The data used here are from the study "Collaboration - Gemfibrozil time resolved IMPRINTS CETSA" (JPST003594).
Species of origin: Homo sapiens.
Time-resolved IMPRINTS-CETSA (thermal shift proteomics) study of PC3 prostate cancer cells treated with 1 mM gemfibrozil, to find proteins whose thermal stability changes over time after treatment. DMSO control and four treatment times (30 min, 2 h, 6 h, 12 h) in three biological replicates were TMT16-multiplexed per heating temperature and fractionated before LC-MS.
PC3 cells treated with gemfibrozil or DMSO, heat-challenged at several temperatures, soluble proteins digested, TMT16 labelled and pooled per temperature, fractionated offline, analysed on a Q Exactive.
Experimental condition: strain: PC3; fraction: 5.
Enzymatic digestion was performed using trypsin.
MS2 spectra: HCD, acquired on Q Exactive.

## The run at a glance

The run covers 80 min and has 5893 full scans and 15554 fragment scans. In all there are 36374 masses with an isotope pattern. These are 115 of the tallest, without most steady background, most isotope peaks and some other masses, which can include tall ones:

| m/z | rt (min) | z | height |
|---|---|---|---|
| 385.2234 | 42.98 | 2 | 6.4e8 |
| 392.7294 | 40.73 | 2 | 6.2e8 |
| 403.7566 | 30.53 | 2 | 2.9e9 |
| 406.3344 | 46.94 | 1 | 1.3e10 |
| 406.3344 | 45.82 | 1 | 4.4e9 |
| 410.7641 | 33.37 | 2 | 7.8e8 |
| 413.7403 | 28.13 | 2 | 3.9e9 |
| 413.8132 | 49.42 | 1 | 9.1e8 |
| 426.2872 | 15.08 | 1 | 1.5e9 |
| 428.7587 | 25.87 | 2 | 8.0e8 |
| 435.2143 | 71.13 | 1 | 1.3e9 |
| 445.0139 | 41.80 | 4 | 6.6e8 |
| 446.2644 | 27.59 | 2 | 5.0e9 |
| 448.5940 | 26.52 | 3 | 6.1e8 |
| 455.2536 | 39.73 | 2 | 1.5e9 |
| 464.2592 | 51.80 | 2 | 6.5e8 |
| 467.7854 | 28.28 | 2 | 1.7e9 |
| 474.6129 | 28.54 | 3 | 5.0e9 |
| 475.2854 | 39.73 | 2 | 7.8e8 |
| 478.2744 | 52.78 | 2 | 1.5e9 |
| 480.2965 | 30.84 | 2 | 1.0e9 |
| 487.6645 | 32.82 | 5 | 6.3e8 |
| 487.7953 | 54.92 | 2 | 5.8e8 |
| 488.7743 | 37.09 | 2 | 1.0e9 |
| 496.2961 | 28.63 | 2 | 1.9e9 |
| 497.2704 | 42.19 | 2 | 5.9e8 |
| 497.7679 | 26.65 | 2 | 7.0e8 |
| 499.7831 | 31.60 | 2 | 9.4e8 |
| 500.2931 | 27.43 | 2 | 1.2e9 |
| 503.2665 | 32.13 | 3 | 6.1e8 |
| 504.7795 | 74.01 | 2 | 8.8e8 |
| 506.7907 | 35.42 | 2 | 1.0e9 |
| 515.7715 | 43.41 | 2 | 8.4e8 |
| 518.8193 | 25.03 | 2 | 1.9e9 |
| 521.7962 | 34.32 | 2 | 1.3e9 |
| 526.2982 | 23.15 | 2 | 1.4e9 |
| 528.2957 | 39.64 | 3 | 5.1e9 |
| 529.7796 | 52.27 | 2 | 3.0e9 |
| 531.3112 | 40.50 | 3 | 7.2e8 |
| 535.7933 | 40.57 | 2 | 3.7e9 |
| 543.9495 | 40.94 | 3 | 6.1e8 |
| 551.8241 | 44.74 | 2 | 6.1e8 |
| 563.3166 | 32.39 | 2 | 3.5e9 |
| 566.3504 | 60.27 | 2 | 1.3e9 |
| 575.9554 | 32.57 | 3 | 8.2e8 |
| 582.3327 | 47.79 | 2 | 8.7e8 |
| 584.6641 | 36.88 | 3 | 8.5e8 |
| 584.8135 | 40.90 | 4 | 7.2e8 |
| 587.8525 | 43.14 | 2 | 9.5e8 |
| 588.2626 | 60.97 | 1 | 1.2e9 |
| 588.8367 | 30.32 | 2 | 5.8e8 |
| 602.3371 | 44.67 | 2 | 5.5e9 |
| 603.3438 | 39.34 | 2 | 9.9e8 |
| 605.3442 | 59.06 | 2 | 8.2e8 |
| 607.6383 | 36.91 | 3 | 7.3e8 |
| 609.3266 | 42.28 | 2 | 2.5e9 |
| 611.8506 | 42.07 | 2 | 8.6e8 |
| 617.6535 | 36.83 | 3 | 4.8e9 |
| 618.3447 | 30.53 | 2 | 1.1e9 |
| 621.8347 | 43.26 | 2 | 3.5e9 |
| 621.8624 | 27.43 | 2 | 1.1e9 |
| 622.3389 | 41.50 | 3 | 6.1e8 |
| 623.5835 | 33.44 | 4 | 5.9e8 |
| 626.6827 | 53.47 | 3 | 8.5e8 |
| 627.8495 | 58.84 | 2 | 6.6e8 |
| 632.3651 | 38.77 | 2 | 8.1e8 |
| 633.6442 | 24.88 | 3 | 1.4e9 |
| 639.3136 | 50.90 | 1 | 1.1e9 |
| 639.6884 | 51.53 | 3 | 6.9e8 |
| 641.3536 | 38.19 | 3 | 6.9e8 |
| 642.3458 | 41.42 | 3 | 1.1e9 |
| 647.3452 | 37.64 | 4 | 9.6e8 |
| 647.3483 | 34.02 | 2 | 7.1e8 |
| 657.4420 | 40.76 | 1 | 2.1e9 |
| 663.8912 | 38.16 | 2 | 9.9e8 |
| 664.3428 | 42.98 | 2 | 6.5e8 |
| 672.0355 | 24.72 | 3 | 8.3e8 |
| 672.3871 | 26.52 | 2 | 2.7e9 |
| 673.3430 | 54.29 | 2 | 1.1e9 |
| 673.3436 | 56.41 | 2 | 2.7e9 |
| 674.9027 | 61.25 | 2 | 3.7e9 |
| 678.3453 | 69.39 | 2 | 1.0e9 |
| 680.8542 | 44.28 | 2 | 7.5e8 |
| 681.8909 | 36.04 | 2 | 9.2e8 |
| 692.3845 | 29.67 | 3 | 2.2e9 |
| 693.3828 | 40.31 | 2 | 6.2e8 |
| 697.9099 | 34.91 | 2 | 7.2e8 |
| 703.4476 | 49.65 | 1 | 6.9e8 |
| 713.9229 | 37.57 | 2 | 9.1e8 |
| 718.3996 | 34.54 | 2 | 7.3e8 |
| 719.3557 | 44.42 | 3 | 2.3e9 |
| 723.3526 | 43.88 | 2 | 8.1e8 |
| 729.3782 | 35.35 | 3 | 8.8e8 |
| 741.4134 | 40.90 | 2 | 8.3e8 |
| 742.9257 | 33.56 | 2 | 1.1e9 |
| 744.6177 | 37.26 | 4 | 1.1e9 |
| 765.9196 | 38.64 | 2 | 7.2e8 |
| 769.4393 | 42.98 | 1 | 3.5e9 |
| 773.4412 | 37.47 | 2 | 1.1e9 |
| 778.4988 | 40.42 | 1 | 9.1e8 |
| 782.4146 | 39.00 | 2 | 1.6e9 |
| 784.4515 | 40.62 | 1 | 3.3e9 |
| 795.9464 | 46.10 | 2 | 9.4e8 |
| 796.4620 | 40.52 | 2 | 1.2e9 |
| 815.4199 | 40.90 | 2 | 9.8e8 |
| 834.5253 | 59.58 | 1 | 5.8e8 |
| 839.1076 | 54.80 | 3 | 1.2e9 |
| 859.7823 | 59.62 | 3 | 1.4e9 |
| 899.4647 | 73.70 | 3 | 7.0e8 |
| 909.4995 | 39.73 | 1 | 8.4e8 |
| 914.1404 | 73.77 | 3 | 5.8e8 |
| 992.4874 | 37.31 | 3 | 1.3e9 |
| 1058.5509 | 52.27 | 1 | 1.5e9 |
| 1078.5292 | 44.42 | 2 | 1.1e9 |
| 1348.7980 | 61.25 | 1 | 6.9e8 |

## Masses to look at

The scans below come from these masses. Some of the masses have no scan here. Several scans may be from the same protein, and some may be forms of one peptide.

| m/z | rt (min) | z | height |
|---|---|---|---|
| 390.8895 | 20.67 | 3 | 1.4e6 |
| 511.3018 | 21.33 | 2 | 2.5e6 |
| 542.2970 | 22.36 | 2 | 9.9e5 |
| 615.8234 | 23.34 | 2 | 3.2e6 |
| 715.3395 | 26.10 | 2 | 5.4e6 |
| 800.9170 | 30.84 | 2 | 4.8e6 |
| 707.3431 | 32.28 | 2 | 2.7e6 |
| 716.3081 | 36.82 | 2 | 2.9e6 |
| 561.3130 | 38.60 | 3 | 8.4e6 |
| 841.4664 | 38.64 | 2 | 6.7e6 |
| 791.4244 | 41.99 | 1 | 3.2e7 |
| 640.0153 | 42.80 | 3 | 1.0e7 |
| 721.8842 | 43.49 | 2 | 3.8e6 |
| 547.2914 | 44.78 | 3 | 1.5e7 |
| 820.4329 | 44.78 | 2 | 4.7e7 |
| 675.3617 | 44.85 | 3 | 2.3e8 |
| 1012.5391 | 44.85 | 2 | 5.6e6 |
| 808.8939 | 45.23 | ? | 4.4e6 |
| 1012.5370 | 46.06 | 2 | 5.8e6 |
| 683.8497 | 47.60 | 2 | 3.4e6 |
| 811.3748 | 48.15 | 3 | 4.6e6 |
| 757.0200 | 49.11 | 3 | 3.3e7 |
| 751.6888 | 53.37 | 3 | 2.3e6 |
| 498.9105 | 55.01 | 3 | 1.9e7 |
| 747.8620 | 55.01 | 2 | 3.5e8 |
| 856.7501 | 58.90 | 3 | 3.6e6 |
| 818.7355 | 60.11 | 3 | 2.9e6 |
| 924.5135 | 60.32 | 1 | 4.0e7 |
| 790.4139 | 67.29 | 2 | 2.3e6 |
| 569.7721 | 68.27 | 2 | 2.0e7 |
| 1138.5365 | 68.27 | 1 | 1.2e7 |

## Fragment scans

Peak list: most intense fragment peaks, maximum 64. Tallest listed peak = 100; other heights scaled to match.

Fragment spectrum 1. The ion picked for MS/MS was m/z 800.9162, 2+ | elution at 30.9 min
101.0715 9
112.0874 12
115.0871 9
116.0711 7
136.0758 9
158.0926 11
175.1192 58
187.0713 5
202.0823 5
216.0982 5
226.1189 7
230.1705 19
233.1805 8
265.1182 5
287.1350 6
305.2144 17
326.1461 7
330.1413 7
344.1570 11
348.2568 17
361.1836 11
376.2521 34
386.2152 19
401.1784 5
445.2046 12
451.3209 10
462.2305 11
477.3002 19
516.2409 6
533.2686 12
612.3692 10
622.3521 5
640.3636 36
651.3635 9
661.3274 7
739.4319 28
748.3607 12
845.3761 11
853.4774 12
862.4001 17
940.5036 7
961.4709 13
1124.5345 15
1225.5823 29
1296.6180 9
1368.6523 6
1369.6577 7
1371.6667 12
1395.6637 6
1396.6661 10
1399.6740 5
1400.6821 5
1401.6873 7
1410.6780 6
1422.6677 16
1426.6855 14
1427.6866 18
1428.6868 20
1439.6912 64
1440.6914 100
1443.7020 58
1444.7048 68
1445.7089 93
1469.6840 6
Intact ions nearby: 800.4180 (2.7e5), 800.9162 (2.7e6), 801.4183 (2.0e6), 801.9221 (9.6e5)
Explained peaks: y1 at 175.1192 | y3 at 361.1836 | y4 at 462.2305 | y5 at 533.2686 | y6 at 661.3274 | y7 at 748.3607 | y8 at 862.4001 | y9 at 961.4709 | y10 at 1124.5345 | y11 at 1225.5823 | b1 at 376.2521 | b2 at 477.3002 | b3 at 640.3636 | b4 at 739.4319 | b5 at 853.4774 | b6 at 940.5036 | y1-NH3 at 158.0926 | y2-NH3 at 287.1350 | y3-NH3 at 344.1570 | y4-NH3 at 445.2046 | y5-NH3 at 516.2409 | y8-NH3 at 845.3761 | b3-H2O at 622.3521 | a1 at 348.2568 | a3 at 612.3692 | int. NSQ at 330.1413 | int. NSQA at 401.1784 | Imm-Q at 101.0715 | Imm-R-NH3 at 112.0874 | Imm-Y at 136.0758 | cleaved tag at 305.2144
Assignment: [+304.2071]-ATYVNSQATGER
Reliability: 99%

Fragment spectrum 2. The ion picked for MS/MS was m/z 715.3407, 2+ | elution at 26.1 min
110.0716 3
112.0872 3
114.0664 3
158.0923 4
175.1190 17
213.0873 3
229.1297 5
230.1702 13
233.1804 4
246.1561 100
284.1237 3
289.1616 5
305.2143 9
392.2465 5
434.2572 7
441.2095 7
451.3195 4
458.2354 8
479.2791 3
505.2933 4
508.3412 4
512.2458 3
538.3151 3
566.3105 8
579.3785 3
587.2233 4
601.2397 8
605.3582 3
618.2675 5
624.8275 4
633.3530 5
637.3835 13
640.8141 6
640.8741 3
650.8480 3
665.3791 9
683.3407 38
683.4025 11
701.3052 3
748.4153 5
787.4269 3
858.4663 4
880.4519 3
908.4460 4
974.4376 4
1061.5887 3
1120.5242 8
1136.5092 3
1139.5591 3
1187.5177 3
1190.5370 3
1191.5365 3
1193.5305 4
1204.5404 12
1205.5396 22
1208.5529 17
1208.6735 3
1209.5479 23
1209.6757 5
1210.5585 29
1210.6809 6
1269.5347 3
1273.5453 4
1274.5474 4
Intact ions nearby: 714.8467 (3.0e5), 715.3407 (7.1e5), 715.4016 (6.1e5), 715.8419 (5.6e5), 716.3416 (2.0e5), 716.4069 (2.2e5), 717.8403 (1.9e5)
Explained peaks: y1 at 175.1190 | y2 at 246.1561 | y4 at 458.2354 | y5 at 618.2675 | b1 at 392.2465 | b2 at 479.2791 | b3 at 566.3105 | b4 at 665.3791 | y1-NH3 at 158.0923 | y2-NH3 at 229.1297 | y4-NH3 at 441.2095 | y5-NH3 at 601.2397 | y6-CH4SO at 701.3052 | y9-CH4SO at 974.4376 | b5-CH4SO at 748.4153 | b6-CH4SO at 908.4460 | b8-CH4SO at 1120.5242 | a3 at 538.3151 | a4 at 637.3835 | prec-CH4SO^2+ at 683.3407 | int. PDA at 284.1237 | Imm-R-NH3 at 112.0872 | cleaved tag at 305.2143
Assignment: [+304.2071]-SSSVM[+15.9949]C[+57.0215]PDAR
Reliability: 99%

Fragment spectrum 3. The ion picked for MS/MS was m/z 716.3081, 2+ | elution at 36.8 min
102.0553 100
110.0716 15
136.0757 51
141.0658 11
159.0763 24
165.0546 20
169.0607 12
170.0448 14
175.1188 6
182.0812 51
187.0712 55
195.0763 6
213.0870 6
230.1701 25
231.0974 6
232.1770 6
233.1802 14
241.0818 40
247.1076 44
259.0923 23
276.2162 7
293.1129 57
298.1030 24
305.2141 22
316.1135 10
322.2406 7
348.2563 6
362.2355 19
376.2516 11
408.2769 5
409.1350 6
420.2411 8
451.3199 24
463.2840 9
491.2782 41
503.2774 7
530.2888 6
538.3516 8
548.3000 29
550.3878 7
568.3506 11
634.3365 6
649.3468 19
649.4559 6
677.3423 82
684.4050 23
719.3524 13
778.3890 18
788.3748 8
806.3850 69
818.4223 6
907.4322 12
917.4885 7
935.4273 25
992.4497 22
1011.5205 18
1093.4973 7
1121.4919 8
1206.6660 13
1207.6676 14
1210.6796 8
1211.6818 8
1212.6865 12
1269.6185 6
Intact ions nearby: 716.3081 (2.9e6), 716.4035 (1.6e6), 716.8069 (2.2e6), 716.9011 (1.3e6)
Explained peaks: y1 at 182.0812 | b1 at 362.2355 | b2 at 491.2782 | b3 at 548.3000 | b4 at 677.3423 | b5 at 806.3850 | b6 at 935.4273 | b7 at 992.4497 | b8 at 1121.4919 | y2-H2O at 293.1129 | b3-H2O at 530.2888 | b5-H2O at 788.3748 | a2 at 463.2840 | a4 at 649.3468 | a5 at 778.3890 | a6 at 907.4322 | a8 at 1093.4973 | int. EGE-H2O at 298.1030 | int. EGE at 316.1135 | Imm-E at 102.0553 | Imm-Y at 136.0757 | cleaved tag at 305.2141
Assignment: [+304.2071]-GEGEEEGEEY
Reliability: 99%

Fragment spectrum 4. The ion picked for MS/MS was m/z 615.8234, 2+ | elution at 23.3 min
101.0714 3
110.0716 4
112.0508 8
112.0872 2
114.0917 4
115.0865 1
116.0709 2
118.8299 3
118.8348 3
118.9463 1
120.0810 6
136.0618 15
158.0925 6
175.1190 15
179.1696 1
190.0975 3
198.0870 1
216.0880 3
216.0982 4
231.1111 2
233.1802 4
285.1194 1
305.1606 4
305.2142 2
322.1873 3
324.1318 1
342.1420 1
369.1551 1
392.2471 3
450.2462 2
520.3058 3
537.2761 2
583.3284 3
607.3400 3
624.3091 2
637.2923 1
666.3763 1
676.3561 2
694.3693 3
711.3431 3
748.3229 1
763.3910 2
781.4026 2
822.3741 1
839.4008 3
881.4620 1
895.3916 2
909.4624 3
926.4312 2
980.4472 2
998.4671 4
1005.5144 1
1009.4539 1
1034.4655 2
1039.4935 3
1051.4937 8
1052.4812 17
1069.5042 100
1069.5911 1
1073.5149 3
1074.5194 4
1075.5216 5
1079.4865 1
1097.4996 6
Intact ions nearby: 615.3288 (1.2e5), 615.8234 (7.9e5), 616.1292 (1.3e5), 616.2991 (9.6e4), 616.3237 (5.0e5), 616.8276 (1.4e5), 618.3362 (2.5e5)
Explained peaks: y1 at 175.1190 | y2 at 322.1873 | y3 at 450.2462 | y4 at 537.2761 | y5 at 624.3091 | y6 at 711.3431 | y7 at 839.4008 | b1 at 392.2471 | b2 at 520.3058 | b3 at 607.3400 | b4 at 694.3693 | b5 at 781.4026 | b6 at 909.4624 | y1-NH3 at 158.0925 | y2-NH3 at 305.1606 | y7-NH3 at 822.3741 | b4-H2O at 676.3561 | b5-H2O at 763.3910 | b7-NH3 at 1039.4935 | a4 at 666.3763 | a6 at 881.4620 | Imm-Q at 101.0714 | Imm-R-NH3 at 112.0872 | Imm-F at 120.0810 | cleaved tag at 305.2142
Assignment: [+304.2071]-SQSSSQFR
Reliability: 99%

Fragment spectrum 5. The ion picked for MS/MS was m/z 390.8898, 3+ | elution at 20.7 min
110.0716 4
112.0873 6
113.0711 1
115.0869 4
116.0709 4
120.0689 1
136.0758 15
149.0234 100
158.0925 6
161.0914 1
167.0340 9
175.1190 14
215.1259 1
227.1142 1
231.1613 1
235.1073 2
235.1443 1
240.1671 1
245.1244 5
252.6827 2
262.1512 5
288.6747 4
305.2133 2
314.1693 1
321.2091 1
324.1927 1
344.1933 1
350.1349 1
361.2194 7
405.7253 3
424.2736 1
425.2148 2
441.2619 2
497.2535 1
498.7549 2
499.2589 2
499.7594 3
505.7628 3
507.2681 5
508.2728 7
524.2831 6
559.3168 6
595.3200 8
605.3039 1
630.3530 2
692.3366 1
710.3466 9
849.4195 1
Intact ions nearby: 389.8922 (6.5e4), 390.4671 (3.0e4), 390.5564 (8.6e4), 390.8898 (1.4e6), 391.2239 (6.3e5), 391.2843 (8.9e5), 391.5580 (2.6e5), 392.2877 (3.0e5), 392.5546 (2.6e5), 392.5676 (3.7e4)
Explained peaks: y1 at 175.1190 | y2 at 262.1512 | y3 at 361.2194 | y4 at 524.2831 | y5 at 595.3200 | y6 at 710.3466 | b1^2+ at 231.1613 | b2^2+ at 288.6747 | b3^2+ at 324.1927 | b4^2+ at 405.7253 | y1-NH3 at 158.0925 | y2-NH3 at 245.1244 | y3-NH3 at 344.1933 | y6-H2O at 692.3366 | b2-NH3 at 559.3168 | b3-NH3 at 630.3530 | int. DAY at 350.1349 | Imm-R-NH3 at 112.0873 | Imm-Y at 136.0758 | cleaved tag at 305.2133
Assignment: [+304.2071]-RDAYVSR
Reliability: 99%

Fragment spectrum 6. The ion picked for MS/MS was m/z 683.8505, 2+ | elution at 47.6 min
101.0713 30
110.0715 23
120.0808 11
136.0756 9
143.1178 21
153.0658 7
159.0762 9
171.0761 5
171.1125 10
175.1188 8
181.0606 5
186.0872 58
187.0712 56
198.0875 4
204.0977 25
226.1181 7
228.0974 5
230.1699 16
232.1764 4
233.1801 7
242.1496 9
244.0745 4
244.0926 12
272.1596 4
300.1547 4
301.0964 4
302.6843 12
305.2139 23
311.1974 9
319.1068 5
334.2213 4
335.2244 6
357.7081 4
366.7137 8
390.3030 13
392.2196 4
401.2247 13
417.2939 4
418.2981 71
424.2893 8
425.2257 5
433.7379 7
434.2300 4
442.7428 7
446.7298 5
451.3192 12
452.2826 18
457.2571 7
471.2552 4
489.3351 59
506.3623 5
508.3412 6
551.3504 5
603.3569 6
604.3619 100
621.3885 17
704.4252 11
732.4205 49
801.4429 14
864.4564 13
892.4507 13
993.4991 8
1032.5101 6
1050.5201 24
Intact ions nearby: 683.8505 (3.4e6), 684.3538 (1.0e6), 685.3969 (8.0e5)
Explained peaks: y2 at 204.0977 | b1 at 418.2981 | b2 at 489.3351 | b3 at 604.3619 | b4 at 732.4205 | b5 at 892.4507 | b6 at 993.4991 | b7 at 1050.5201 | y2-H2O at 186.0872 | y2-NH3 at 187.0712 | y3-NH3 at 300.1547 | b7-H2O at 1032.5101 | a1 at 390.3030 | a4 at 704.4252 | a5 at 864.4564 | int. GL-CO at 143.1178 | int. TG at 159.0762 | int. GL at 171.1125 | int. LQ at 242.1496 | int. DQ at 244.0926 | int. TGL at 272.1596 | int. C[+57.0215]TG-H2O at 301.0964 | int. C[+57.0215]TG at 319.1068 | Imm-Q at 101.0713 | cleaved tag at 305.2139
Assignment: [+304.2071]-LADQC[+57.0215]TGLQG
Reliability: 99%

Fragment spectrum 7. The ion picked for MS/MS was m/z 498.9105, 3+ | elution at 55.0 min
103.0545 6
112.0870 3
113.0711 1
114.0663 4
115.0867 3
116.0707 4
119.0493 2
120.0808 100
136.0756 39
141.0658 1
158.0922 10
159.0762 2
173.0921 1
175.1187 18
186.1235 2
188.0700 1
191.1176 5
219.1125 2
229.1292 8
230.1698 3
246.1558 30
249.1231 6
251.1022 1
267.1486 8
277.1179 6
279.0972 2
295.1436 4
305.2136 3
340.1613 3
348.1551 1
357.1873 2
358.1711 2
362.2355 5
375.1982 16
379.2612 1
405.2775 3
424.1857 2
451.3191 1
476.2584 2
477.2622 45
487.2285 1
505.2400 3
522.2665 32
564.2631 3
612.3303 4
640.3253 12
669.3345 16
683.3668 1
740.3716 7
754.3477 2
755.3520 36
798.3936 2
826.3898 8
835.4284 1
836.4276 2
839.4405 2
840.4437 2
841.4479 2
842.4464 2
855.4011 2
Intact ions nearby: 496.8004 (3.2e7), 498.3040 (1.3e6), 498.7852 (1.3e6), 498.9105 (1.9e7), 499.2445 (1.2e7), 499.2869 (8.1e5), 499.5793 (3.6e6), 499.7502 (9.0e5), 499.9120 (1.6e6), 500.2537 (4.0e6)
Explained peaks: y1 at 175.1187 | y2 at 246.1558 | y3 at 375.1982 | y4 at 522.2665 | y5 at 669.3345 | y6 at 740.3716 | y7 at 855.4011 | y8^3+ at 340.1613 | b1 at 362.2355 | b2 at 477.2622 | b3 at 640.3253 | b4 at 755.3520 | b5 at 826.3898 | y1-NH3 at 158.0922 | y2-NH3 at 229.1292 | y3-H2O at 357.1873 | y3-NH3 at 358.1711 | y4-NH3 at 505.2400 | a3 at 612.3303 | a5 at 798.3936 | int. AF-CO at 191.1176 | int. AF at 219.1125 | int. FE-CO at 249.1231 | int. DY-CO at 251.1022 | int. FF-CO at 267.1486 | int. FE at 277.1179 | int. DY at 279.0972 | int. FF at 295.1436 | int. FEA at 348.1551 | int. FFE at 424.1857 | Imm-R-NH3 at 112.0870 | Imm-F at 120.0808 | Imm-Y at 136.0756 | cleaved tag at 305.2136
Assignment: [+304.2071]-GDYDAFFEAR
Reliability: 99%

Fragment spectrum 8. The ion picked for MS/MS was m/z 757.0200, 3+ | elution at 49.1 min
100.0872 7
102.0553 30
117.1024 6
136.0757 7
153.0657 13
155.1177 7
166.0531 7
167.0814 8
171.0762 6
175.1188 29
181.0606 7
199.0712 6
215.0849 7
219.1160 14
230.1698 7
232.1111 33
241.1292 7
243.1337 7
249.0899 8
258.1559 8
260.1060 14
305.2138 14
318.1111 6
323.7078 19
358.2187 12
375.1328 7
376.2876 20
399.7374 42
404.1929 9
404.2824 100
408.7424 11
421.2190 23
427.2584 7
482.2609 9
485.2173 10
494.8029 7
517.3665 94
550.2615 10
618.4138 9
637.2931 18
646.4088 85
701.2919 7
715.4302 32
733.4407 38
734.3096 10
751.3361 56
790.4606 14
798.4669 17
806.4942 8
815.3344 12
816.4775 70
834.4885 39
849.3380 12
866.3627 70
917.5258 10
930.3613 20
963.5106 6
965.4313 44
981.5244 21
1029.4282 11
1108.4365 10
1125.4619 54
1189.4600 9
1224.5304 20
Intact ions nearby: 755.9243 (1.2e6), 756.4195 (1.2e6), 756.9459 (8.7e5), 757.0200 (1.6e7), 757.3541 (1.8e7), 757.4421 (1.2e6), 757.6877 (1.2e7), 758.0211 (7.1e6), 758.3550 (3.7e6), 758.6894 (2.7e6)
Explained peaks: y1 at 175.1188 | y3 at 485.2173 | y5 at 701.2919 | y6 at 815.3344 | y7 at 930.3613 | y8 at 1029.4282 | y9 at 1189.4600 | b1 at 404.2824 | b2 at 517.3665 | b3 at 646.4088 | b4 at 733.4407 | b5 at 834.4885 | b6 at 981.5244 | y2-CH4SO at 258.1559 | y2-NH3^2+ at 153.0657 | y3-CH4SO at 421.2190 | y4-CH4SO at 550.2615 | y5-CH4SO at 637.2931 | y6-CH4SO at 751.3361 | y7-CH4SO at 866.3627 | y8-CH4SO at 965.4313 | y9-CH4SO at 1125.4619 | y10-CH4SO at 1224.5304 | b4-H2O at 715.4302 | b5-H2O at 816.4775 | b6-CH4SO at 917.5258 | b6-H2O at 963.5106 | a1 at 376.2876 | a3 at 618.4138 | a5 at 806.4942 | int. VC[+57.0215]-CO at 232.1111 | int. LE at 243.1337 | int. TM[+15.9949] at 249.0899 | int. VC[+57.0215] at 260.1060 | int. C[+57.0215]VD at 375.1328 | Imm-E at 102.0553 | Imm-Y at 136.0757 | cleaved tag at 305.2138
Assignment: [+304.2071]-VLESTM[+15.9949]VC[+57.0215]VDNSEYM[+15.9949]R
Reliability: 99%

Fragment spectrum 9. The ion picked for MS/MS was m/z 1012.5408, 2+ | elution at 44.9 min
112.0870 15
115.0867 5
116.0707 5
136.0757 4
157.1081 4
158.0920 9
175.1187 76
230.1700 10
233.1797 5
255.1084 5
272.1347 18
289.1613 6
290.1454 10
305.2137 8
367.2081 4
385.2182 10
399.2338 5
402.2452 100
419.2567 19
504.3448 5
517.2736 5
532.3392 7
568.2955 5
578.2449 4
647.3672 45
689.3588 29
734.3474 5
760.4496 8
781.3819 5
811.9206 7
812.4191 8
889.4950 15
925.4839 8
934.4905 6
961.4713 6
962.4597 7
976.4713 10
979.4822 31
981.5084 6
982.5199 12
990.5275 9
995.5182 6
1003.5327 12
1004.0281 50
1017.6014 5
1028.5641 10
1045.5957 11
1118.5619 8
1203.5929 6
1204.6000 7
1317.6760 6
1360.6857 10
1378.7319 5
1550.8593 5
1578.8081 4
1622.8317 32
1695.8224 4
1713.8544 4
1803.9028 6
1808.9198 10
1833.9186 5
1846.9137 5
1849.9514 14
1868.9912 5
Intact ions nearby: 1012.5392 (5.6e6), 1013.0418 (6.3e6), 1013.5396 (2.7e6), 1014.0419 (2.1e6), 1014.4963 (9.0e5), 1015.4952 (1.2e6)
Explained peaks: y1 at 175.1187 | y2 at 289.1613 | y3 at 402.2452 | y4 at 517.2736 | y6 at 781.3819 | y8 at 979.4822 | y9^2+ at 568.2955 | y11^2+ at 689.3588 | b1 at 419.2567 | b2 at 532.3392 | b3 at 647.3672 | b4 at 760.4496 | b5 at 889.4950 | b6 at 1045.5957 | b11 at 1622.8317 | b11^2+ at 811.9206 | b13 at 1849.9514 | b13^2+ at 925.4839 | y1-H2O at 157.1081 | y1-NH3 at 158.0920 | y2-NH3 at 272.1347 | y3-NH3 at 385.2182 | y8-H2O at 961.4713 | y8-NH3 at 962.4597 | y9-NH3 at 1118.5619 | y11-NH3 at 1360.6857 | b6-NH3 at 1028.5641 | a2 at 504.3448 | a6 at 1017.6014 | prec-H2O^2+ at 1003.5327 | prec-NH3^2+ at 1004.0281 | int. IER at 399.2338 | int. PTYTN[+0.9840] at 578.2449 | Imm-R-NH3 at 112.0870 | Imm-Y at 136.0757 | cleaved tag at 305.2137 | b11^2+ M+1 at 812.4191
Assignment: [+304.2071]-NLDIERPTYTN[+0.9840]LNR
Reliability: 99%

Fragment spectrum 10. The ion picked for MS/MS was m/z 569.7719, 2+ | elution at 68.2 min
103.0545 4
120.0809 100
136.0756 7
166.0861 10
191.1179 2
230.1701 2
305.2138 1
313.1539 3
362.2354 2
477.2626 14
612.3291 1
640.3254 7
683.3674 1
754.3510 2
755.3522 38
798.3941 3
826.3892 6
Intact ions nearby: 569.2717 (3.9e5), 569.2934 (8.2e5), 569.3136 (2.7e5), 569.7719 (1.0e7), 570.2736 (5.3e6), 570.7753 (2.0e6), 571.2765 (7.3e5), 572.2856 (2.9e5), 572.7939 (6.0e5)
Against scan 7, the neutral mass is about 356.18 Da lighter. The peaks in common include that scan's b1, b2, b3, b4 and b5. Shifted by that mass: scan 7's y4 to 166.0861 (y1 here), y5 to 313.1539 (y2 here).
Explained peaks: y1 at 166.0861 | y2 at 313.1539 | b1 at 362.2354 | b2 at 477.2626 | b3 at 640.3254 | b4 at 755.3522 | b5 at 826.3892 | a3 at 612.3291 | a5 at 798.3941 | Imm-F at 120.0809 | Imm-Y at 136.0756 | cleaved tag at 305.2138
Assignment: [+304.2071]-GDYDAFF
Reliability: 99%

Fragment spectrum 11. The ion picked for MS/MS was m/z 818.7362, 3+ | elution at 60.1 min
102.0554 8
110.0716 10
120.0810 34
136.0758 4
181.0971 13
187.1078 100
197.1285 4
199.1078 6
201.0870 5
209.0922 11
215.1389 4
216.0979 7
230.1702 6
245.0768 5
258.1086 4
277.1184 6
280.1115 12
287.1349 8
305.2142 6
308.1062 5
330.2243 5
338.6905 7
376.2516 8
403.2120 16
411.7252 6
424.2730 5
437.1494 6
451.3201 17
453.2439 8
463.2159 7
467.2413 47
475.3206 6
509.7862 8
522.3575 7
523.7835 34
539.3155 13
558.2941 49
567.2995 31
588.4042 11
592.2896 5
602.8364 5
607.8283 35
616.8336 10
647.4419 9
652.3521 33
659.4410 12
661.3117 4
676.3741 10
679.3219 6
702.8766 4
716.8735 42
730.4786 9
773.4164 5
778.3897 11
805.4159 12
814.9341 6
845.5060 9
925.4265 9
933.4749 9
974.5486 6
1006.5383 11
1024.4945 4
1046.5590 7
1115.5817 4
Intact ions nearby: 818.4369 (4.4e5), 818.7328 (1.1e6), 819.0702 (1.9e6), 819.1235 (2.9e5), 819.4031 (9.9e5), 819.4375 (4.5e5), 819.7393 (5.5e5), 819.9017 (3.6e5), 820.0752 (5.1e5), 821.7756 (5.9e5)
Explained peaks: y2 at 187.1078 | y4 at 463.2159 | b1 at 376.2516 | b2 at 539.3155 | b3 at 676.3741 | b3^2+ at 338.6905 | b4 at 805.4159 | b4^2+ at 403.2120 | b5 at 933.4749 | b5^2+ at 467.2413 | b6 at 1046.5590 | b6^2+ at 523.7835 | b7^2+ at 567.2995 | b8^2+ at 616.8336 | b9^2+ at 652.3521 | b10^2+ at 716.8735 | b11^2+ at 773.4164 | b7-H2O at 1115.5817 | b7-H2O^2+ at 558.2941 | b8-H2O^2+ at 607.8283 | b12-H2O^2+ at 814.9341 | int. IT-H2O at 197.1285 | int. AE at 201.0870 | int. IT at 215.1389 | int. TN at 216.0979 | int. EQ at 258.1086 | int. FE at 277.1184 | int. C[+57.0215]F-CO at 280.1115 | int. TNA at 287.1349 | int. C[+57.0215]F at 308.1062 | int. C[+57.0215]FE at 437.1494 | Imm-E at 102.0554 | Imm-H at 110.0716 | Imm-F at 120.0810 | Imm-Y at 136.0758 | cleaved tag at 305.2142
Assignment: [+304.2071]-AYHEQLSVAEITNAC[+57.0215]FEPA
Reliability: 99%

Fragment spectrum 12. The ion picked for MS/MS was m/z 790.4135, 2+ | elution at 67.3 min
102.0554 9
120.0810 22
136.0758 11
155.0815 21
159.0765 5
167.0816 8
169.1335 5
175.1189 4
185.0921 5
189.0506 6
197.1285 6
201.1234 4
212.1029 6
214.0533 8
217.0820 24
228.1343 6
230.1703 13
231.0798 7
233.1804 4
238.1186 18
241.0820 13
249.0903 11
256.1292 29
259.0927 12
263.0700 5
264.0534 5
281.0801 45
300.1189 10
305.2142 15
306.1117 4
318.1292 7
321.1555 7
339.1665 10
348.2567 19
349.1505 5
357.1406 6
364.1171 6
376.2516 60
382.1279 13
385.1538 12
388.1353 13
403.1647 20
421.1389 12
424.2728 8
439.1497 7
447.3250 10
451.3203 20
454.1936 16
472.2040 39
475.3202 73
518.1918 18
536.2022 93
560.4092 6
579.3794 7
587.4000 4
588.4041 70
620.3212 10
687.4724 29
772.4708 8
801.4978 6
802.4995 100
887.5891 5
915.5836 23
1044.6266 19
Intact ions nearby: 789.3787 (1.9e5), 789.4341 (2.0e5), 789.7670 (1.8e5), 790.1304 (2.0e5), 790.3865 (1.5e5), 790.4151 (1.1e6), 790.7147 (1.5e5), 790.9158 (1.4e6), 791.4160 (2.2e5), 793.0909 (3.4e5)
Explained peaks: y2 at 281.0801 | y3 at 382.1279 | y4 at 439.1497 | y5 at 536.2022 | b1 at 376.2516 | b2 at 475.3202 | b3 at 588.4041 | b4 at 687.4724 | b5 at 802.4995 | b6 at 915.5836 | b7 at 1044.6266 | y2-CH4SO at 217.0820 | y2-H2O at 263.0700 | y3-CH4SO at 318.1292 | y3-H2O at 364.1171 | y4-H2O at 421.1389 | y5-CH4SO at 472.2040 | y5-H2O at 518.1918 | a1 at 348.2567 | a2 at 447.3250 | a3 at 560.4092 | a6 at 887.5891 | int. PG at 155.0815 | int. GT at 159.0765 | int. TM[+15.9949]-H2O at 231.0798 | int. PGT-H2O at 238.1186 | int. TM[+15.9949] at 249.0903 | int. PGT at 256.1292 | int. GTM[+15.9949] at 306.1117 | int. PGTM[+15.9949] at 403.1647 | Imm-E at 102.0554 | cleaved tag at 305.2142
Assignment: [+304.2071]-AVLVDLEPGTM[+15.9949]D
Reliability: 99%

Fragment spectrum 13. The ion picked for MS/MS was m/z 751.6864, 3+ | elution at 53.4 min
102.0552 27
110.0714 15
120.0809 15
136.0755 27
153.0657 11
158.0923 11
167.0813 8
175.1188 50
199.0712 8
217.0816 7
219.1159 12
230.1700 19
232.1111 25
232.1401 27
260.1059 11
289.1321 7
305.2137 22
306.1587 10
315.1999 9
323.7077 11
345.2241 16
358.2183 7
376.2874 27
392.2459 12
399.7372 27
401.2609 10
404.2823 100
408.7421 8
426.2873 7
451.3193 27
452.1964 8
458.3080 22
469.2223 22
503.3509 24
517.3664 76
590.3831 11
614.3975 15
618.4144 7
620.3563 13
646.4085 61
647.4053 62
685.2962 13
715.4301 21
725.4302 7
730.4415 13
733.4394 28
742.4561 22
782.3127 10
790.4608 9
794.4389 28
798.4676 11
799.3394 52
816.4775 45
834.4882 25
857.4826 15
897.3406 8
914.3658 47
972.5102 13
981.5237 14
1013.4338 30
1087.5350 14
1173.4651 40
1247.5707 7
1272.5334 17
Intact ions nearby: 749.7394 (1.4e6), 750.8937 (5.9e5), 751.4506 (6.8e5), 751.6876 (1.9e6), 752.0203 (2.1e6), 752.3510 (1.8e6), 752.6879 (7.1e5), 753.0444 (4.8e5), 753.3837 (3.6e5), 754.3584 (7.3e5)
Compared with scan 8, this peptide measures about 16.00 Da lighter. Recurring here: that scan's b1, b2, b3, b4, b5, b6 and y1. Moved by the same mass: that scan's y3 to 469.2223, y5 to 685.2962, y6 to 799.3394, y7 to 914.3658, y8 to 1013.4338.
Explained peaks: y1 at 175.1188 | y2 at 306.1587 | y3 at 469.2223 | y5 at 685.2962 | y6 at 799.3394 | y7 at 914.3658 | y8 at 1013.4338 | y9 at 1173.4651 | y10 at 1272.5334 | b1 at 404.2823 | b2 at 517.3664 | b3 at 646.4085 | b4 at 733.4394 | b5 at 834.4882 | b6 at 981.5237 | y1-NH3 at 158.0923 | y2-NH3 at 289.1321 | y3-NH3 at 452.1964 | y6-NH3 at 782.3127 | y7-NH3 at 897.3406 | b4-H2O at 715.4301 | b5-H2O at 816.4775 | a1 at 376.2874 | a3 at 618.4144 | int. ES-H2O at 199.0712 | int. ES at 217.0816 | int. VC[+57.0215]-CO at 232.1111 | int. VC[+57.0215] at 260.1059 | Imm-E at 102.0552 | Imm-Y at 136.0755 | cleaved tag at 305.2137
Assignment: [+304.2071]-VLESTM[+15.9949]VC[+57.0215]VDNSEYMR
Reliability: 99%

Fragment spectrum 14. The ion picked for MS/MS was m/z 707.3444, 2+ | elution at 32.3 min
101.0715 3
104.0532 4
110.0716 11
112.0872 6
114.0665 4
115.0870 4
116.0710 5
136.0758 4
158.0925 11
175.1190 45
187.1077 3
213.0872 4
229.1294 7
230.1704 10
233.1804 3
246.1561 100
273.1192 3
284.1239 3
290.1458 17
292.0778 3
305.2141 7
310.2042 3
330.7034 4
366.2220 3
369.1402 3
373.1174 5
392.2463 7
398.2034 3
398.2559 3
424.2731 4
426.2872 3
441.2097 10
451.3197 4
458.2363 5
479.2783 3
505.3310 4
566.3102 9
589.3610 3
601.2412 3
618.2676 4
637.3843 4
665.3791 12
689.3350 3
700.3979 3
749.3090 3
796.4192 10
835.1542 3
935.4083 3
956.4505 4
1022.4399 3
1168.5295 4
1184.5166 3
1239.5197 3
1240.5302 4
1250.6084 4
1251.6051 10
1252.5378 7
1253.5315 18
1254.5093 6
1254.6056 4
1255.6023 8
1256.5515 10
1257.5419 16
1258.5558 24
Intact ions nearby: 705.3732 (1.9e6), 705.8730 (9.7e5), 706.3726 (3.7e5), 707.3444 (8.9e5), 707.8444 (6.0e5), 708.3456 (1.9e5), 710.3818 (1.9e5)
Compared with scan 2, the neutral mass is about 15.99 Da lighter. Shared peaks include that scan's b1, b2, b3, b4, y1, y2, y4 and y5.
Explained peaks: y1 at 175.1190 | y2 at 246.1561 | y4 at 458.2363 | y5 at 618.2676 | y6 at 749.3090 | y8 at 935.4083 | y9 at 1022.4399 | b1 at 392.2463 | b2 at 479.2783 | b3 at 566.3102 | b4 at 665.3791 | b5 at 796.4192 | b6 at 956.4505 | b8 at 1168.5295 | y1-NH3 at 158.0925 | y2-NH3 at 229.1294 | y4-NH3 at 441.2097 | y5-NH3 at 601.2412 | a4 at 637.3843 | int. SV at 187.1077 | int. PD at 213.0872 | int. PDA at 284.1239 | int. MC[+57.0215] at 292.0778 | int. C[+57.0215]PD at 373.1174 | Imm-M at 104.0532 | Imm-R-NH3 at 112.0872 | cleaved tag at 305.2141
Assignment: [+304.2071]-SSSVMC[+57.0215]PDAR
Reliability: 99%

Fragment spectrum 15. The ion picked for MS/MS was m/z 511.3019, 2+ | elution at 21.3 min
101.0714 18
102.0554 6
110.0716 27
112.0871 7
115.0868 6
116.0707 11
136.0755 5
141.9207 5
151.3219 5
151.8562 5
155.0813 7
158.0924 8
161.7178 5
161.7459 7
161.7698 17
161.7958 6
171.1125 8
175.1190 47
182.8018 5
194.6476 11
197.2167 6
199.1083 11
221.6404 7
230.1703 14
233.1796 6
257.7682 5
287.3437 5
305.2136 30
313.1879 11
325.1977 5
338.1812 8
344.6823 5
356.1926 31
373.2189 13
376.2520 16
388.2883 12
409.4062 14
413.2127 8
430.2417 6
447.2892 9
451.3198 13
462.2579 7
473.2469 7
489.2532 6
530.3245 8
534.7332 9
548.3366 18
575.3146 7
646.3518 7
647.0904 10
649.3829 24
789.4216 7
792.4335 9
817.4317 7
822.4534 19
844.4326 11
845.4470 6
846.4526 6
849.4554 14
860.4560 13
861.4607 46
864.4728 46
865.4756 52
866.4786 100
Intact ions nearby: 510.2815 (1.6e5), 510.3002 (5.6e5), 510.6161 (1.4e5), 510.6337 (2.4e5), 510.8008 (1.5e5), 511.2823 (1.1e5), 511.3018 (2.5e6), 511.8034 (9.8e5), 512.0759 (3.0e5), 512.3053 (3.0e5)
Explained peaks: y1 at 175.1190 | y3 at 373.2189 | y5 at 575.3146 | y6 at 646.3518 | b1 at 376.2520 | b2 at 447.2892 | b3 at 548.3366 | b4 at 649.3829 | y1-NH3 at 158.0924 | y3-NH3 at 356.1926 | b3-H2O at 530.3245 | Imm-R-NH3 at 112.0871 | cleaved tag at 305.2136
Assignment: [+304.2071]-AATTPTR
Reliability: 90%

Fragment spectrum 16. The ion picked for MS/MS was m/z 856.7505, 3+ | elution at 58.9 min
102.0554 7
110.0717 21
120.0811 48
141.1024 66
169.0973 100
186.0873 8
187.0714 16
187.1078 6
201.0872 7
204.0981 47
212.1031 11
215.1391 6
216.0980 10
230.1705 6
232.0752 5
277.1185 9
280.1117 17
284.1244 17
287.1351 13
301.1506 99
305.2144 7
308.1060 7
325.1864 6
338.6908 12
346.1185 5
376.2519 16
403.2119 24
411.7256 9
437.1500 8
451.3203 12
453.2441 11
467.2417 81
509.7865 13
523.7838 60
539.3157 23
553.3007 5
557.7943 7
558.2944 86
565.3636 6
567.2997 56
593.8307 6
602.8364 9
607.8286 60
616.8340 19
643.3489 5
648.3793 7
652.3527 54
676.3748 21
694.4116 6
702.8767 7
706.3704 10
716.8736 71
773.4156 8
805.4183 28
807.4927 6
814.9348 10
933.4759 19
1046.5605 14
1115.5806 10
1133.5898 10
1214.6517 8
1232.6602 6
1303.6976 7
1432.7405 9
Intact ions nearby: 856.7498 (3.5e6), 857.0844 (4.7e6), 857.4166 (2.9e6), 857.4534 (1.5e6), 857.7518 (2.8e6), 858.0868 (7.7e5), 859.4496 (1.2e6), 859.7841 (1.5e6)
Relative to scan 11, this peptide measures about 114.04 Da heavier. Shared peaks include scan 11's b5^2+, b6, b6^2+, b7^2+, b8^2+, b9^2+, b10^2+ and b11^2+. Shifted by that mass: scan 11's y2 to 301.1506 (y3 here).
Explained peaks: y2 at 204.0981 | y3 at 301.1506 | b1 at 376.2519 | b2 at 539.3157 | b3 at 676.3748 | b3^2+ at 338.6908 | b4 at 805.4183 | b4^2+ at 403.2119 | b5 at 933.4759 | b5^2+ at 467.2417 | b6 at 1046.5605 | b6^2+ at 523.7838 | b7 at 1133.5898 | b7^2+ at 567.2997 | b8 at 1232.6602 | b8^2+ at 616.8340 | b9 at 1303.6976 | b9^2+ at 652.3527 | b10 at 1432.7405 | b10^2+ at 716.8736 | b11^2+ at 773.4156 | y2-H2O at 186.0873 | y2-NH3 at 187.0714 | y3-NH3 at 284.1244 | b7-H2O at 1115.5806 | b7-H2O^2+ at 558.2944 | b8-H2O at 1214.6517 | b8-H2O^2+ at 607.8286 | b9-H2O^2+ at 643.3489 | b12-H2O^2+ at 814.9348 | a3 at 648.3793 | int. PA-CO at 141.1024 | int. PA at 169.0973 | int. SV at 187.1078 | int. AE at 201.0872 | int. IT at 215.1391 | int. TN at 216.0980 | int. AC[+57.0215] at 232.0752 | int. FE at 277.1185 | int. C[+57.0215]F-CO at 280.1117 | int. TNA at 287.1351 | int. C[+57.0215]F at 308.1060 | int. NAC[+57.0215] at 346.1185 | int. C[+57.0215]FE at 437.1500 | Imm-E at 102.0554 | Imm-H at 110.0717 | Imm-F at 120.0811 | cleaved tag at 305.2144
Assignment: [+304.2071]-AYHEQLSVAEITNAC[+57.0215]FEPAN
Reliability: 99%

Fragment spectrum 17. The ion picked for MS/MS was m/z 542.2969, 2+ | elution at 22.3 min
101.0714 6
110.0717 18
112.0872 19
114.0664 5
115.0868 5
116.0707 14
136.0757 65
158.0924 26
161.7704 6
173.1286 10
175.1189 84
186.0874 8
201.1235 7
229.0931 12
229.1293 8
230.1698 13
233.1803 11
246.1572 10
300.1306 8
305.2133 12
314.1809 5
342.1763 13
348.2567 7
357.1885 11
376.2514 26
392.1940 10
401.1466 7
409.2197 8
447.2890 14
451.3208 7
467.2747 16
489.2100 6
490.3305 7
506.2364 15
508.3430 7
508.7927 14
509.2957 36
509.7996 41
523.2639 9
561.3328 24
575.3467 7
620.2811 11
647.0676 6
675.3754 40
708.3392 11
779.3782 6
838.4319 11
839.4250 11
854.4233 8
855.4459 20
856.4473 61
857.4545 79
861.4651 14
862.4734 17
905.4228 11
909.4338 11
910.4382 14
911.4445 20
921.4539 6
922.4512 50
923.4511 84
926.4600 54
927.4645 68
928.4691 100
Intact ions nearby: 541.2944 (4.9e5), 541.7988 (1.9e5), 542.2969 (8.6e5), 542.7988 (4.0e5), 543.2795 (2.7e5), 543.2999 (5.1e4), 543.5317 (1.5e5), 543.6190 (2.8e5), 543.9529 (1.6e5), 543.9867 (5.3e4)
Explained peaks: y1 at 175.1189 | y2 at 246.1572 | y3 at 409.2197 | y4 at 523.2639 | y6 at 708.3392 | b1 at 376.2514 | b2 at 447.2890 | b3 at 561.3328 | b4 at 675.3754 | b5 at 838.4319 | y1-NH3 at 158.0924 | y2-NH3 at 229.1293 | y3-NH3 at 392.1940 | y4-NH3 at 506.2364 | y5-NH3 at 620.2811 | a1 at 348.2567 | int. ANN at 300.1306 | Imm-R-NH3 at 112.0872 | Imm-Y at 136.0757 | cleaved tag at 305.2133
Assignment: [+304.2071]-AANNYAR
Reliability: 99%

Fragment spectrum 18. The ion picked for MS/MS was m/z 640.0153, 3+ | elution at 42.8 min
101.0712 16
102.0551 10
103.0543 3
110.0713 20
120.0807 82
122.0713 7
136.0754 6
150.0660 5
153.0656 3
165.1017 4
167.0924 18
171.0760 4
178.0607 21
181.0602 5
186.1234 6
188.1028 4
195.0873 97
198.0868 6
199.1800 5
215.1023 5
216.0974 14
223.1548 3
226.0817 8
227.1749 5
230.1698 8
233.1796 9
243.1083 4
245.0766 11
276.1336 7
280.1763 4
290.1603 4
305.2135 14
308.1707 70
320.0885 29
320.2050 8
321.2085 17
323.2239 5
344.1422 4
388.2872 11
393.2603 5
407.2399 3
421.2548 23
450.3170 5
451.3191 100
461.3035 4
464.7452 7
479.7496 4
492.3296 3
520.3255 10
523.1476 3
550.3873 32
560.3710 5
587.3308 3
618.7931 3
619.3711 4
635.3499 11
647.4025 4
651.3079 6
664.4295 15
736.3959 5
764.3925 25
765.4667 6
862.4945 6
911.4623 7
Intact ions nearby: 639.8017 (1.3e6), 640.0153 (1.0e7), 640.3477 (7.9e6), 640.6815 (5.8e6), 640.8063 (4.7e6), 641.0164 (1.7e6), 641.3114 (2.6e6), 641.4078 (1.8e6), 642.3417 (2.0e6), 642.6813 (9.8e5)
Explained peaks: y1 at 451.3191 | y2 at 550.3873 | y3 at 664.4295 | b2 at 195.0873 | b3 at 308.1707 | b4 at 421.2548 | b5 at 520.3255 | b6 at 635.3499 | b7 at 764.3925 | b8 at 911.4623 | y3-NH3 at 647.4025 | b3-H2O at 290.1603 | a2 at 167.0924 | a3 at 280.1763 | a4 at 393.2603 | a5 at 492.3296 | a7 at 736.3959 | int. NT-CO at 188.1028 | int. NT-H2O at 198.0868 | int. II-CO at 199.1800 | int. VD at 215.1023 | int. NT at 216.0974 | int. II at 227.1749 | int. QN at 243.1083 | int. DE at 245.0766 | int. FQ at 276.1336 | int. VDE at 344.1422 | Imm-Q at 101.0712 | Imm-E at 102.0551 | Imm-H at 110.0713 | Imm-F at 120.0807 | cleaved tag at 305.2135
Assignment: GHIIVDEFQNTNVK[+304.2071]
Reliability: 99%

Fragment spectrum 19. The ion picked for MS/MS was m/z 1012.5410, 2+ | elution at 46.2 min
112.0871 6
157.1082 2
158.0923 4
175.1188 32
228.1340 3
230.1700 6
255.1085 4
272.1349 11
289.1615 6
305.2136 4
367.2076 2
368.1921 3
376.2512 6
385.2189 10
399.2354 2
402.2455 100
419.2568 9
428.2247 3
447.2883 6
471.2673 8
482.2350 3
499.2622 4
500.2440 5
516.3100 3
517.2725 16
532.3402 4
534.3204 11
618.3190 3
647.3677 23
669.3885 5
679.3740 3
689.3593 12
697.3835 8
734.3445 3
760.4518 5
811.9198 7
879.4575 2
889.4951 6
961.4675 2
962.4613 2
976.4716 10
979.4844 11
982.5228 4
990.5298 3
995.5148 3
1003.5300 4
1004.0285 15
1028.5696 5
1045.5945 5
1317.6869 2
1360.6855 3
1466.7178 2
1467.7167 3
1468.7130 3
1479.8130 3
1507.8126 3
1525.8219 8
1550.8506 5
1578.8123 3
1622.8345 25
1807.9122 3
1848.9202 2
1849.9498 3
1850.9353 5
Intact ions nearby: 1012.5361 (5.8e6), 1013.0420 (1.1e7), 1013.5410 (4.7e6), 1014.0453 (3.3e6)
Same precursor as scan 9. Shared peaks include scan 9's b11^2+, b13, y1, y2, y3, y4, y8 and y11^2+.
Explained peaks: y1 at 175.1188 | y2 at 289.1615 | y3 at 402.2455 | y4 at 517.2725 | y5 at 618.3190 | y8 at 979.4844 | y11^2+ at 689.3593 | b1 at 419.2568 | b2 at 532.3402 | b3 at 647.3677 | b4 at 760.4518 | b5 at 889.4951 | b6 at 1045.5945 | b10 at 1507.8126 | b11 at 1622.8345 | b11^2+ at 811.9198 | b13 at 1849.9498 | y1-H2O at 157.1082 | y1-NH3 at 158.0923 | y2-NH3 at 272.1349 | y3-NH3 at 385.2189 | y4-H2O at 499.2622 | y4-NH3 at 500.2440 | y8-H2O at 961.4675 | y8-NH3 at 962.4613 | y11-NH3 at 1360.6855 | b6-NH3 at 1028.5696 | a10 at 1479.8130 | prec-H2O^2+ at 1003.5300 | prec-NH3^2+ at 1004.0285 | int. LN at 228.1340 | int. IER at 399.2354 | Imm-R-NH3 at 112.0871 | cleaved tag at 305.2136
Assignment: [+304.2071]-NLDIERPTYTN[+0.9840]LNR
Reliability: 99%

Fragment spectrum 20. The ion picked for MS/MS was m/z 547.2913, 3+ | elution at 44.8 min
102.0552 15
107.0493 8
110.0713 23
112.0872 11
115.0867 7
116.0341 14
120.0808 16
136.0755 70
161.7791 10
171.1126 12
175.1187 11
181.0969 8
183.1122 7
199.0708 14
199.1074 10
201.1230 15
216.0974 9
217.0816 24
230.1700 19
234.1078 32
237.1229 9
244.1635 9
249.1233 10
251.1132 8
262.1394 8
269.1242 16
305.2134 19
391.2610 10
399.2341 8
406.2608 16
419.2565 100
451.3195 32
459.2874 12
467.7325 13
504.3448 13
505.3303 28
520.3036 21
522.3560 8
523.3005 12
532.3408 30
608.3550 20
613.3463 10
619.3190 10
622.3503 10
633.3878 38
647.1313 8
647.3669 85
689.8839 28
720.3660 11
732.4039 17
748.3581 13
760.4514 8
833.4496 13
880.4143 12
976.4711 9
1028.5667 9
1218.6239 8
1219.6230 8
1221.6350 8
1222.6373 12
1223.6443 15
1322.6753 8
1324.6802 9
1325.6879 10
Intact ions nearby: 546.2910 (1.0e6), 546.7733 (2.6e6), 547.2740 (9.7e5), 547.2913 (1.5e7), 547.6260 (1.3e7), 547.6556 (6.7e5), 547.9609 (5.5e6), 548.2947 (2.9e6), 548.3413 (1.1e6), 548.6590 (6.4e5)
Against scan 9, this peptide measures about 384.21 Da lighter. The peaks in common include scan 9's b1, b2, b3 and b4.
Explained peaks: y2 at 234.1078 | y7 at 880.4143 | b1 at 419.2565 | b2 at 532.3408 | b3 at 647.3669 | b4 at 760.4514 | b6^2+ at 523.3005 | b8^2+ at 622.3503 | y1-NH3 at 116.0341 | y2-H2O at 216.0974 | y2-NH3 at 217.0816 | y8-NH3 at 976.4711 | b6-NH3 at 1028.5667 | b8-H2O^2+ at 613.3463 | a1 at 391.2610 | a2 at 504.3448 | int. PT-CO at 171.1126 | int. PT-H2O at 181.0969 | int. PT at 199.1074 | int. IER at 399.2341 | Imm-E at 102.0552 | Imm-R-NH3 at 112.0872 | Imm-Y at 136.0755 | cleaved tag at 305.2134
Assignment: [+304.2071]-NLDIERPTYTN
Reliability: 99%

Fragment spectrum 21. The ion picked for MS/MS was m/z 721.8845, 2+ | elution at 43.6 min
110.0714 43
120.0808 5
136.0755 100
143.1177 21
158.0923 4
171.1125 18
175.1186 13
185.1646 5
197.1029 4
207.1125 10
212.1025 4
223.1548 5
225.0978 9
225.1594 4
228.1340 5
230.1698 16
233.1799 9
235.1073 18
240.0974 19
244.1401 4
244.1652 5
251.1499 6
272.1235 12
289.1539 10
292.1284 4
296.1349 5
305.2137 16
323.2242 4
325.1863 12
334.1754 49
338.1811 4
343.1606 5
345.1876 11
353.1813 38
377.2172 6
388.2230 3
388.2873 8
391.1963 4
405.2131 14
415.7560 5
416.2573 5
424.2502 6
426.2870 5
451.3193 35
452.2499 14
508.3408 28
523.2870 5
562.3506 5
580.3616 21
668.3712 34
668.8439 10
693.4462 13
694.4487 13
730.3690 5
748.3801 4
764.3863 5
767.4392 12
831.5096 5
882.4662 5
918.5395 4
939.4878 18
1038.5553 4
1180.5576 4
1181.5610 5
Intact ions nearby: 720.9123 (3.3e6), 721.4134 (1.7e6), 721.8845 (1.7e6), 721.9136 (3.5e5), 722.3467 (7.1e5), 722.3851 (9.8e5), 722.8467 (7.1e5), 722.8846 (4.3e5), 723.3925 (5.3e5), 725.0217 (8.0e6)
Explained peaks: y1 at 451.3193 | y2 at 508.3408 | y3 at 668.3712 | y4 at 767.4392 | y5 at 882.4662 | y6 at 939.4878 | y7 at 1038.5553 | b2 at 171.1125 | b3 at 334.1754 | b4 at 405.2131 | a2 at 143.1177 | a4 at 377.2172 | int. YA-CO at 207.1125 | int. AVG at 228.1340 | int. YA at 235.1073 | int. VGD at 272.1235 | int. AVGD at 343.1606 | int. YAVG at 391.1963 | Imm-Y at 136.0755 | cleaved tag at 305.2137
Assignment: GIYAVGDVC[+57.0215]GK[+304.2071]
Reliability: 99%

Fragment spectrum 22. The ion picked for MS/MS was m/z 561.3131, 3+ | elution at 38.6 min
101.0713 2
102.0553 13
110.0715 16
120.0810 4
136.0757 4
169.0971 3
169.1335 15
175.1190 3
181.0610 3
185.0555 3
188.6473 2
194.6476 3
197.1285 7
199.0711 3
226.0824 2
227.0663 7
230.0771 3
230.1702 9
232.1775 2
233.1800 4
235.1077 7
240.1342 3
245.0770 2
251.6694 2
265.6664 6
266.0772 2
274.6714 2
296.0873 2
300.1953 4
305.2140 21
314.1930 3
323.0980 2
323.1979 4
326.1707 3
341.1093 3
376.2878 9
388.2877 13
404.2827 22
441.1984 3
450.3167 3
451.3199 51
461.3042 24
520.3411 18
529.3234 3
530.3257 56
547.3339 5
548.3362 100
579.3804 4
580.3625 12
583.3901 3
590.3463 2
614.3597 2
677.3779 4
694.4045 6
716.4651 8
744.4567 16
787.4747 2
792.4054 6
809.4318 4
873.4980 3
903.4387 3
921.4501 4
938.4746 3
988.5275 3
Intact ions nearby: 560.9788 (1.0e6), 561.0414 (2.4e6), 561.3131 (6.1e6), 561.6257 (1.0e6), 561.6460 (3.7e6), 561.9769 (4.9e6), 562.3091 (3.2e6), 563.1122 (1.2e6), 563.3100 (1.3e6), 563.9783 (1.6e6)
Explained peaks: y1 at 451.3199 | y2 at 580.3625 | y3 at 694.4045 | y4 at 809.4318 | y5 at 938.4746 | b1 at 404.2827 | b2 at 461.3042 | b3 at 548.3362 | b5 at 744.4567 | b6 at 873.4980 | b7 at 988.5275 | y3-NH3 at 677.3779 | y4-NH3 at 792.4054 | y5-NH3 at 921.4501 | b3-H2O at 530.3257 | a1 at 376.2878 | a3 at 520.3411 | a5 at 716.4651 | int. PV-CO at 169.1335 | int. PV at 197.1285 | int. ED-H2O at 227.0663 | int. DN at 230.0771 | int. ED at 245.0770 | int. PVE at 326.1707 | int. PVED at 441.1984 | Imm-E at 102.0553 | cleaved tag at 305.2140
Assignment: [+304.2071]-VGSPVEDNEK[+304.2071]
Reliability: 99%

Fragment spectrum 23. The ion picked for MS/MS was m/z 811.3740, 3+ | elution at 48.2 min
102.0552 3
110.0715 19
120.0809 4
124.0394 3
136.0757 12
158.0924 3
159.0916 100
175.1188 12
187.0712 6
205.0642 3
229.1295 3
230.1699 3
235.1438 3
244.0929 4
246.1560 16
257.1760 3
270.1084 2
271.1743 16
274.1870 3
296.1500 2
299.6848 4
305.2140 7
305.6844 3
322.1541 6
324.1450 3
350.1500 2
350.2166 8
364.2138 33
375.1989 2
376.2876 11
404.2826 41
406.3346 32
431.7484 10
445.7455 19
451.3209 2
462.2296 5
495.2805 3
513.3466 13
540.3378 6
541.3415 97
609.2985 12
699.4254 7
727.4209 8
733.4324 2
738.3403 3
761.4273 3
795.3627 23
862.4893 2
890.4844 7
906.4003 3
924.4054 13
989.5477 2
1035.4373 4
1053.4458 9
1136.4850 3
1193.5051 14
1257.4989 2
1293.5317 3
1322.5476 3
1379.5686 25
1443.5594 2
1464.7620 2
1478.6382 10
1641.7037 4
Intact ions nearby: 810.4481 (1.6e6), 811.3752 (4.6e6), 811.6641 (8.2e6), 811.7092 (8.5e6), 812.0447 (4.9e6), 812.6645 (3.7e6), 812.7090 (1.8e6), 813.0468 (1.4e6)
Explained peaks: y1 at 175.1188 | y2 at 246.1560 | y3 at 375.1989 | y4 at 462.2296 | y5 at 609.2985 | y6 at 738.3403 | y7 at 795.3627 | y8 at 924.4054 | y9 at 1053.4458 | y11 at 1257.4989 | y13 at 1443.5594 | b1 at 404.2826 | b2 at 541.3415 | b2^2+ at 271.1743 | b3 at 727.4209 | b3^2+ at 364.2138 | b4 at 890.4844 | b4^2+ at 445.7455 | b5 at 989.5477 | b5^2+ at 495.2805 | y1-NH3 at 158.0924 | y2-NH3 at 229.1295 | y5-H2O^2+ at 296.1500 | y8-H2O at 906.4003 | y9-H2O at 1035.4373 | y10-CH4SO at 1136.4850 | y11-CH4SO at 1193.5051 | y12-CH4SO at 1322.5476 | y13-CH4SO at 1379.5686 | y14-CH4SO at 1478.6382 | y15-CH4SO at 1641.7037 | a1 at 376.2876 | a2 at 513.3466 | a3 at 699.4254 | a4 at 862.4893 | int. GE at 187.0712 | int. GM[+15.9949] at 205.0642 | int. GEG at 244.0929 | int. WY-CO at 322.1541 | int. HW at 324.1450 | int. WY at 350.1500 | Imm-E at 102.0552 | Imm-H at 110.0715 | Imm-F at 120.0809 | Imm-Y at 136.0757 | Imm-W at 159.0916 | cleaved tag at 305.2140
Assignment: [+304.2071]-VHWYVGEGM[+15.9949]EEGEFSEAR
Reliability: 99%

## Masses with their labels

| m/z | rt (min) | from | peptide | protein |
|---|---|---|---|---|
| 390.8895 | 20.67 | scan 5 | [+304.2071]-RDAYVSR | GSR |
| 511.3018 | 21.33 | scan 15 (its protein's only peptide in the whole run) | [+304.2071]-AATTPTR | NOLC1 (rests on one peptide) |
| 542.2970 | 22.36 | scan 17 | [+304.2071]-AANNYAR | TUBA1B (or a close relative) |
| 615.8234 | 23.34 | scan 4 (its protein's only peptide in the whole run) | [+304.2071]-SQSSSQFR | PPP2R5E (rests on one peptide) |
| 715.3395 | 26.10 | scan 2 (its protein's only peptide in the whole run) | [+304.2071]-SSSVM[+15.9949]C[+57.0215]PDAR | GRN (rests on one peptide) |
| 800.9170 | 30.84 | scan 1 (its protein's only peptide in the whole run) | [+304.2071]-ATYVNSQATGER | JMJD1C (rests on one peptide) |
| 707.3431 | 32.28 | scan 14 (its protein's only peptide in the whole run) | [+304.2071]-SSSVMC[+57.0215]PDAR | GRN (rests on one peptide) |
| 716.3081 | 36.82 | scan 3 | [+304.2071]-GEGEEEGEEY | TUBA1B (or a close relative) |
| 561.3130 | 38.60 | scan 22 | [+304.2071]-VGSPVEDNEK[+304.2071] | PSMD4 |
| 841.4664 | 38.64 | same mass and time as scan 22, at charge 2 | [+304.2071]-VGSPVEDNEK[+304.2071] | PSMD4 |
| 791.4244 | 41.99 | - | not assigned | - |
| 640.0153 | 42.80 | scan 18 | GHIIVDEFQNTNVK[+304.2071] | GSR |
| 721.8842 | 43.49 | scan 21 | GIYAVGDVC[+57.0215]GK[+304.2071] | GSR |
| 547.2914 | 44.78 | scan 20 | [+304.2071]-NLDIERPTYTN | TUBA1B (or a close relative) |
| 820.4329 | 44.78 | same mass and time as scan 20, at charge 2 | [+304.2071]-NLDIERPTYTN | TUBA1B (or a close relative) |
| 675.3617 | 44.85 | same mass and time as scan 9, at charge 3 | [+304.2071]-NLDIERPTYTN[+0.9840]LNR | TUBA1B (or a close relative) |
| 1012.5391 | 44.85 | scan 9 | [+304.2071]-NLDIERPTYTN[+0.9840]LNR | TUBA1B (or a close relative) |
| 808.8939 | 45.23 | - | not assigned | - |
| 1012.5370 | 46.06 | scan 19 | [+304.2071]-NLDIERPTYTN[+0.9840]LNR | TUBA1B (or a close relative) |
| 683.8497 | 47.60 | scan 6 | [+304.2071]-LADQC[+57.0215]TGLQG | TUBA1B (or a close relative) |
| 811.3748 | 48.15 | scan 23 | [+304.2071]-VHWYVGEGM[+15.9949]EEGEFSEAR | TUBA1B (or a close relative) |
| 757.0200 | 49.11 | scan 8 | [+304.2071]-VLESTM[+15.9949]VC[+57.0215]VDNSEYM[+15.9949]R | PSMD4 |
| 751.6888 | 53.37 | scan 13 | [+304.2071]-VLESTM[+15.9949]VC[+57.0215]VDNSEYMR | PSMD4 |
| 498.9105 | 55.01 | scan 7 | [+304.2071]-GDYDAFFEAR | SH3BGRL |
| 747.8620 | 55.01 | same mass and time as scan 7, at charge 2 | [+304.2071]-GDYDAFFEAR | SH3BGRL |
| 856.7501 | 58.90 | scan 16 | [+304.2071]-AYHEQLSVAEITNAC[+57.0215]FEPAN | TUBA1B (or a close relative) |
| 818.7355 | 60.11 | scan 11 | [+304.2071]-AYHEQLSVAEITNAC[+57.0215]FEPA | TUBA1B (or a close relative) |
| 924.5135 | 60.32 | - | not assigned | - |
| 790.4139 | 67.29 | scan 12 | [+304.2071]-AVLVDLEPGTM[+15.9949]D | TUBB4B (or a close relative) |
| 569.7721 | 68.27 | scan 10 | [+304.2071]-GDYDAFF | SH3BGRL |
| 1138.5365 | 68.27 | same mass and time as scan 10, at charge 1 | [+304.2071]-GDYDAFF | SH3BGRL |

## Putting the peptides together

- Scans 3, 6, 9, 11, 16, 17, 19, 20 and 23: 8 peptides of Tubulin alpha-1B chain (TUBA1B, P68363). These scans cover residues 99-105, 125-134, 216-229, 281-300, 405-422 and 442-451 of its 451 residues. Each could also come from a close relative.
- Scans 5, 18 and 21: 3 peptides of Glutathione reductase, mitochondrial (GSR, P00390). These scans cover residues 147-153 and 355-379 of its 522 residues.
- Scans 7 and 10: 2 peptides of Adapter SH3BGRL (SH3BGRL, O75368). These scans cover residues 77-86 of its 114 residues.
- Scans 8, 13 and 22: 2 peptides of 26S proteasome non-ATPase regulatory subunit 4 (PSMD4, P55036). These scans cover residues 2-17 and 113-122 of its 377 residues.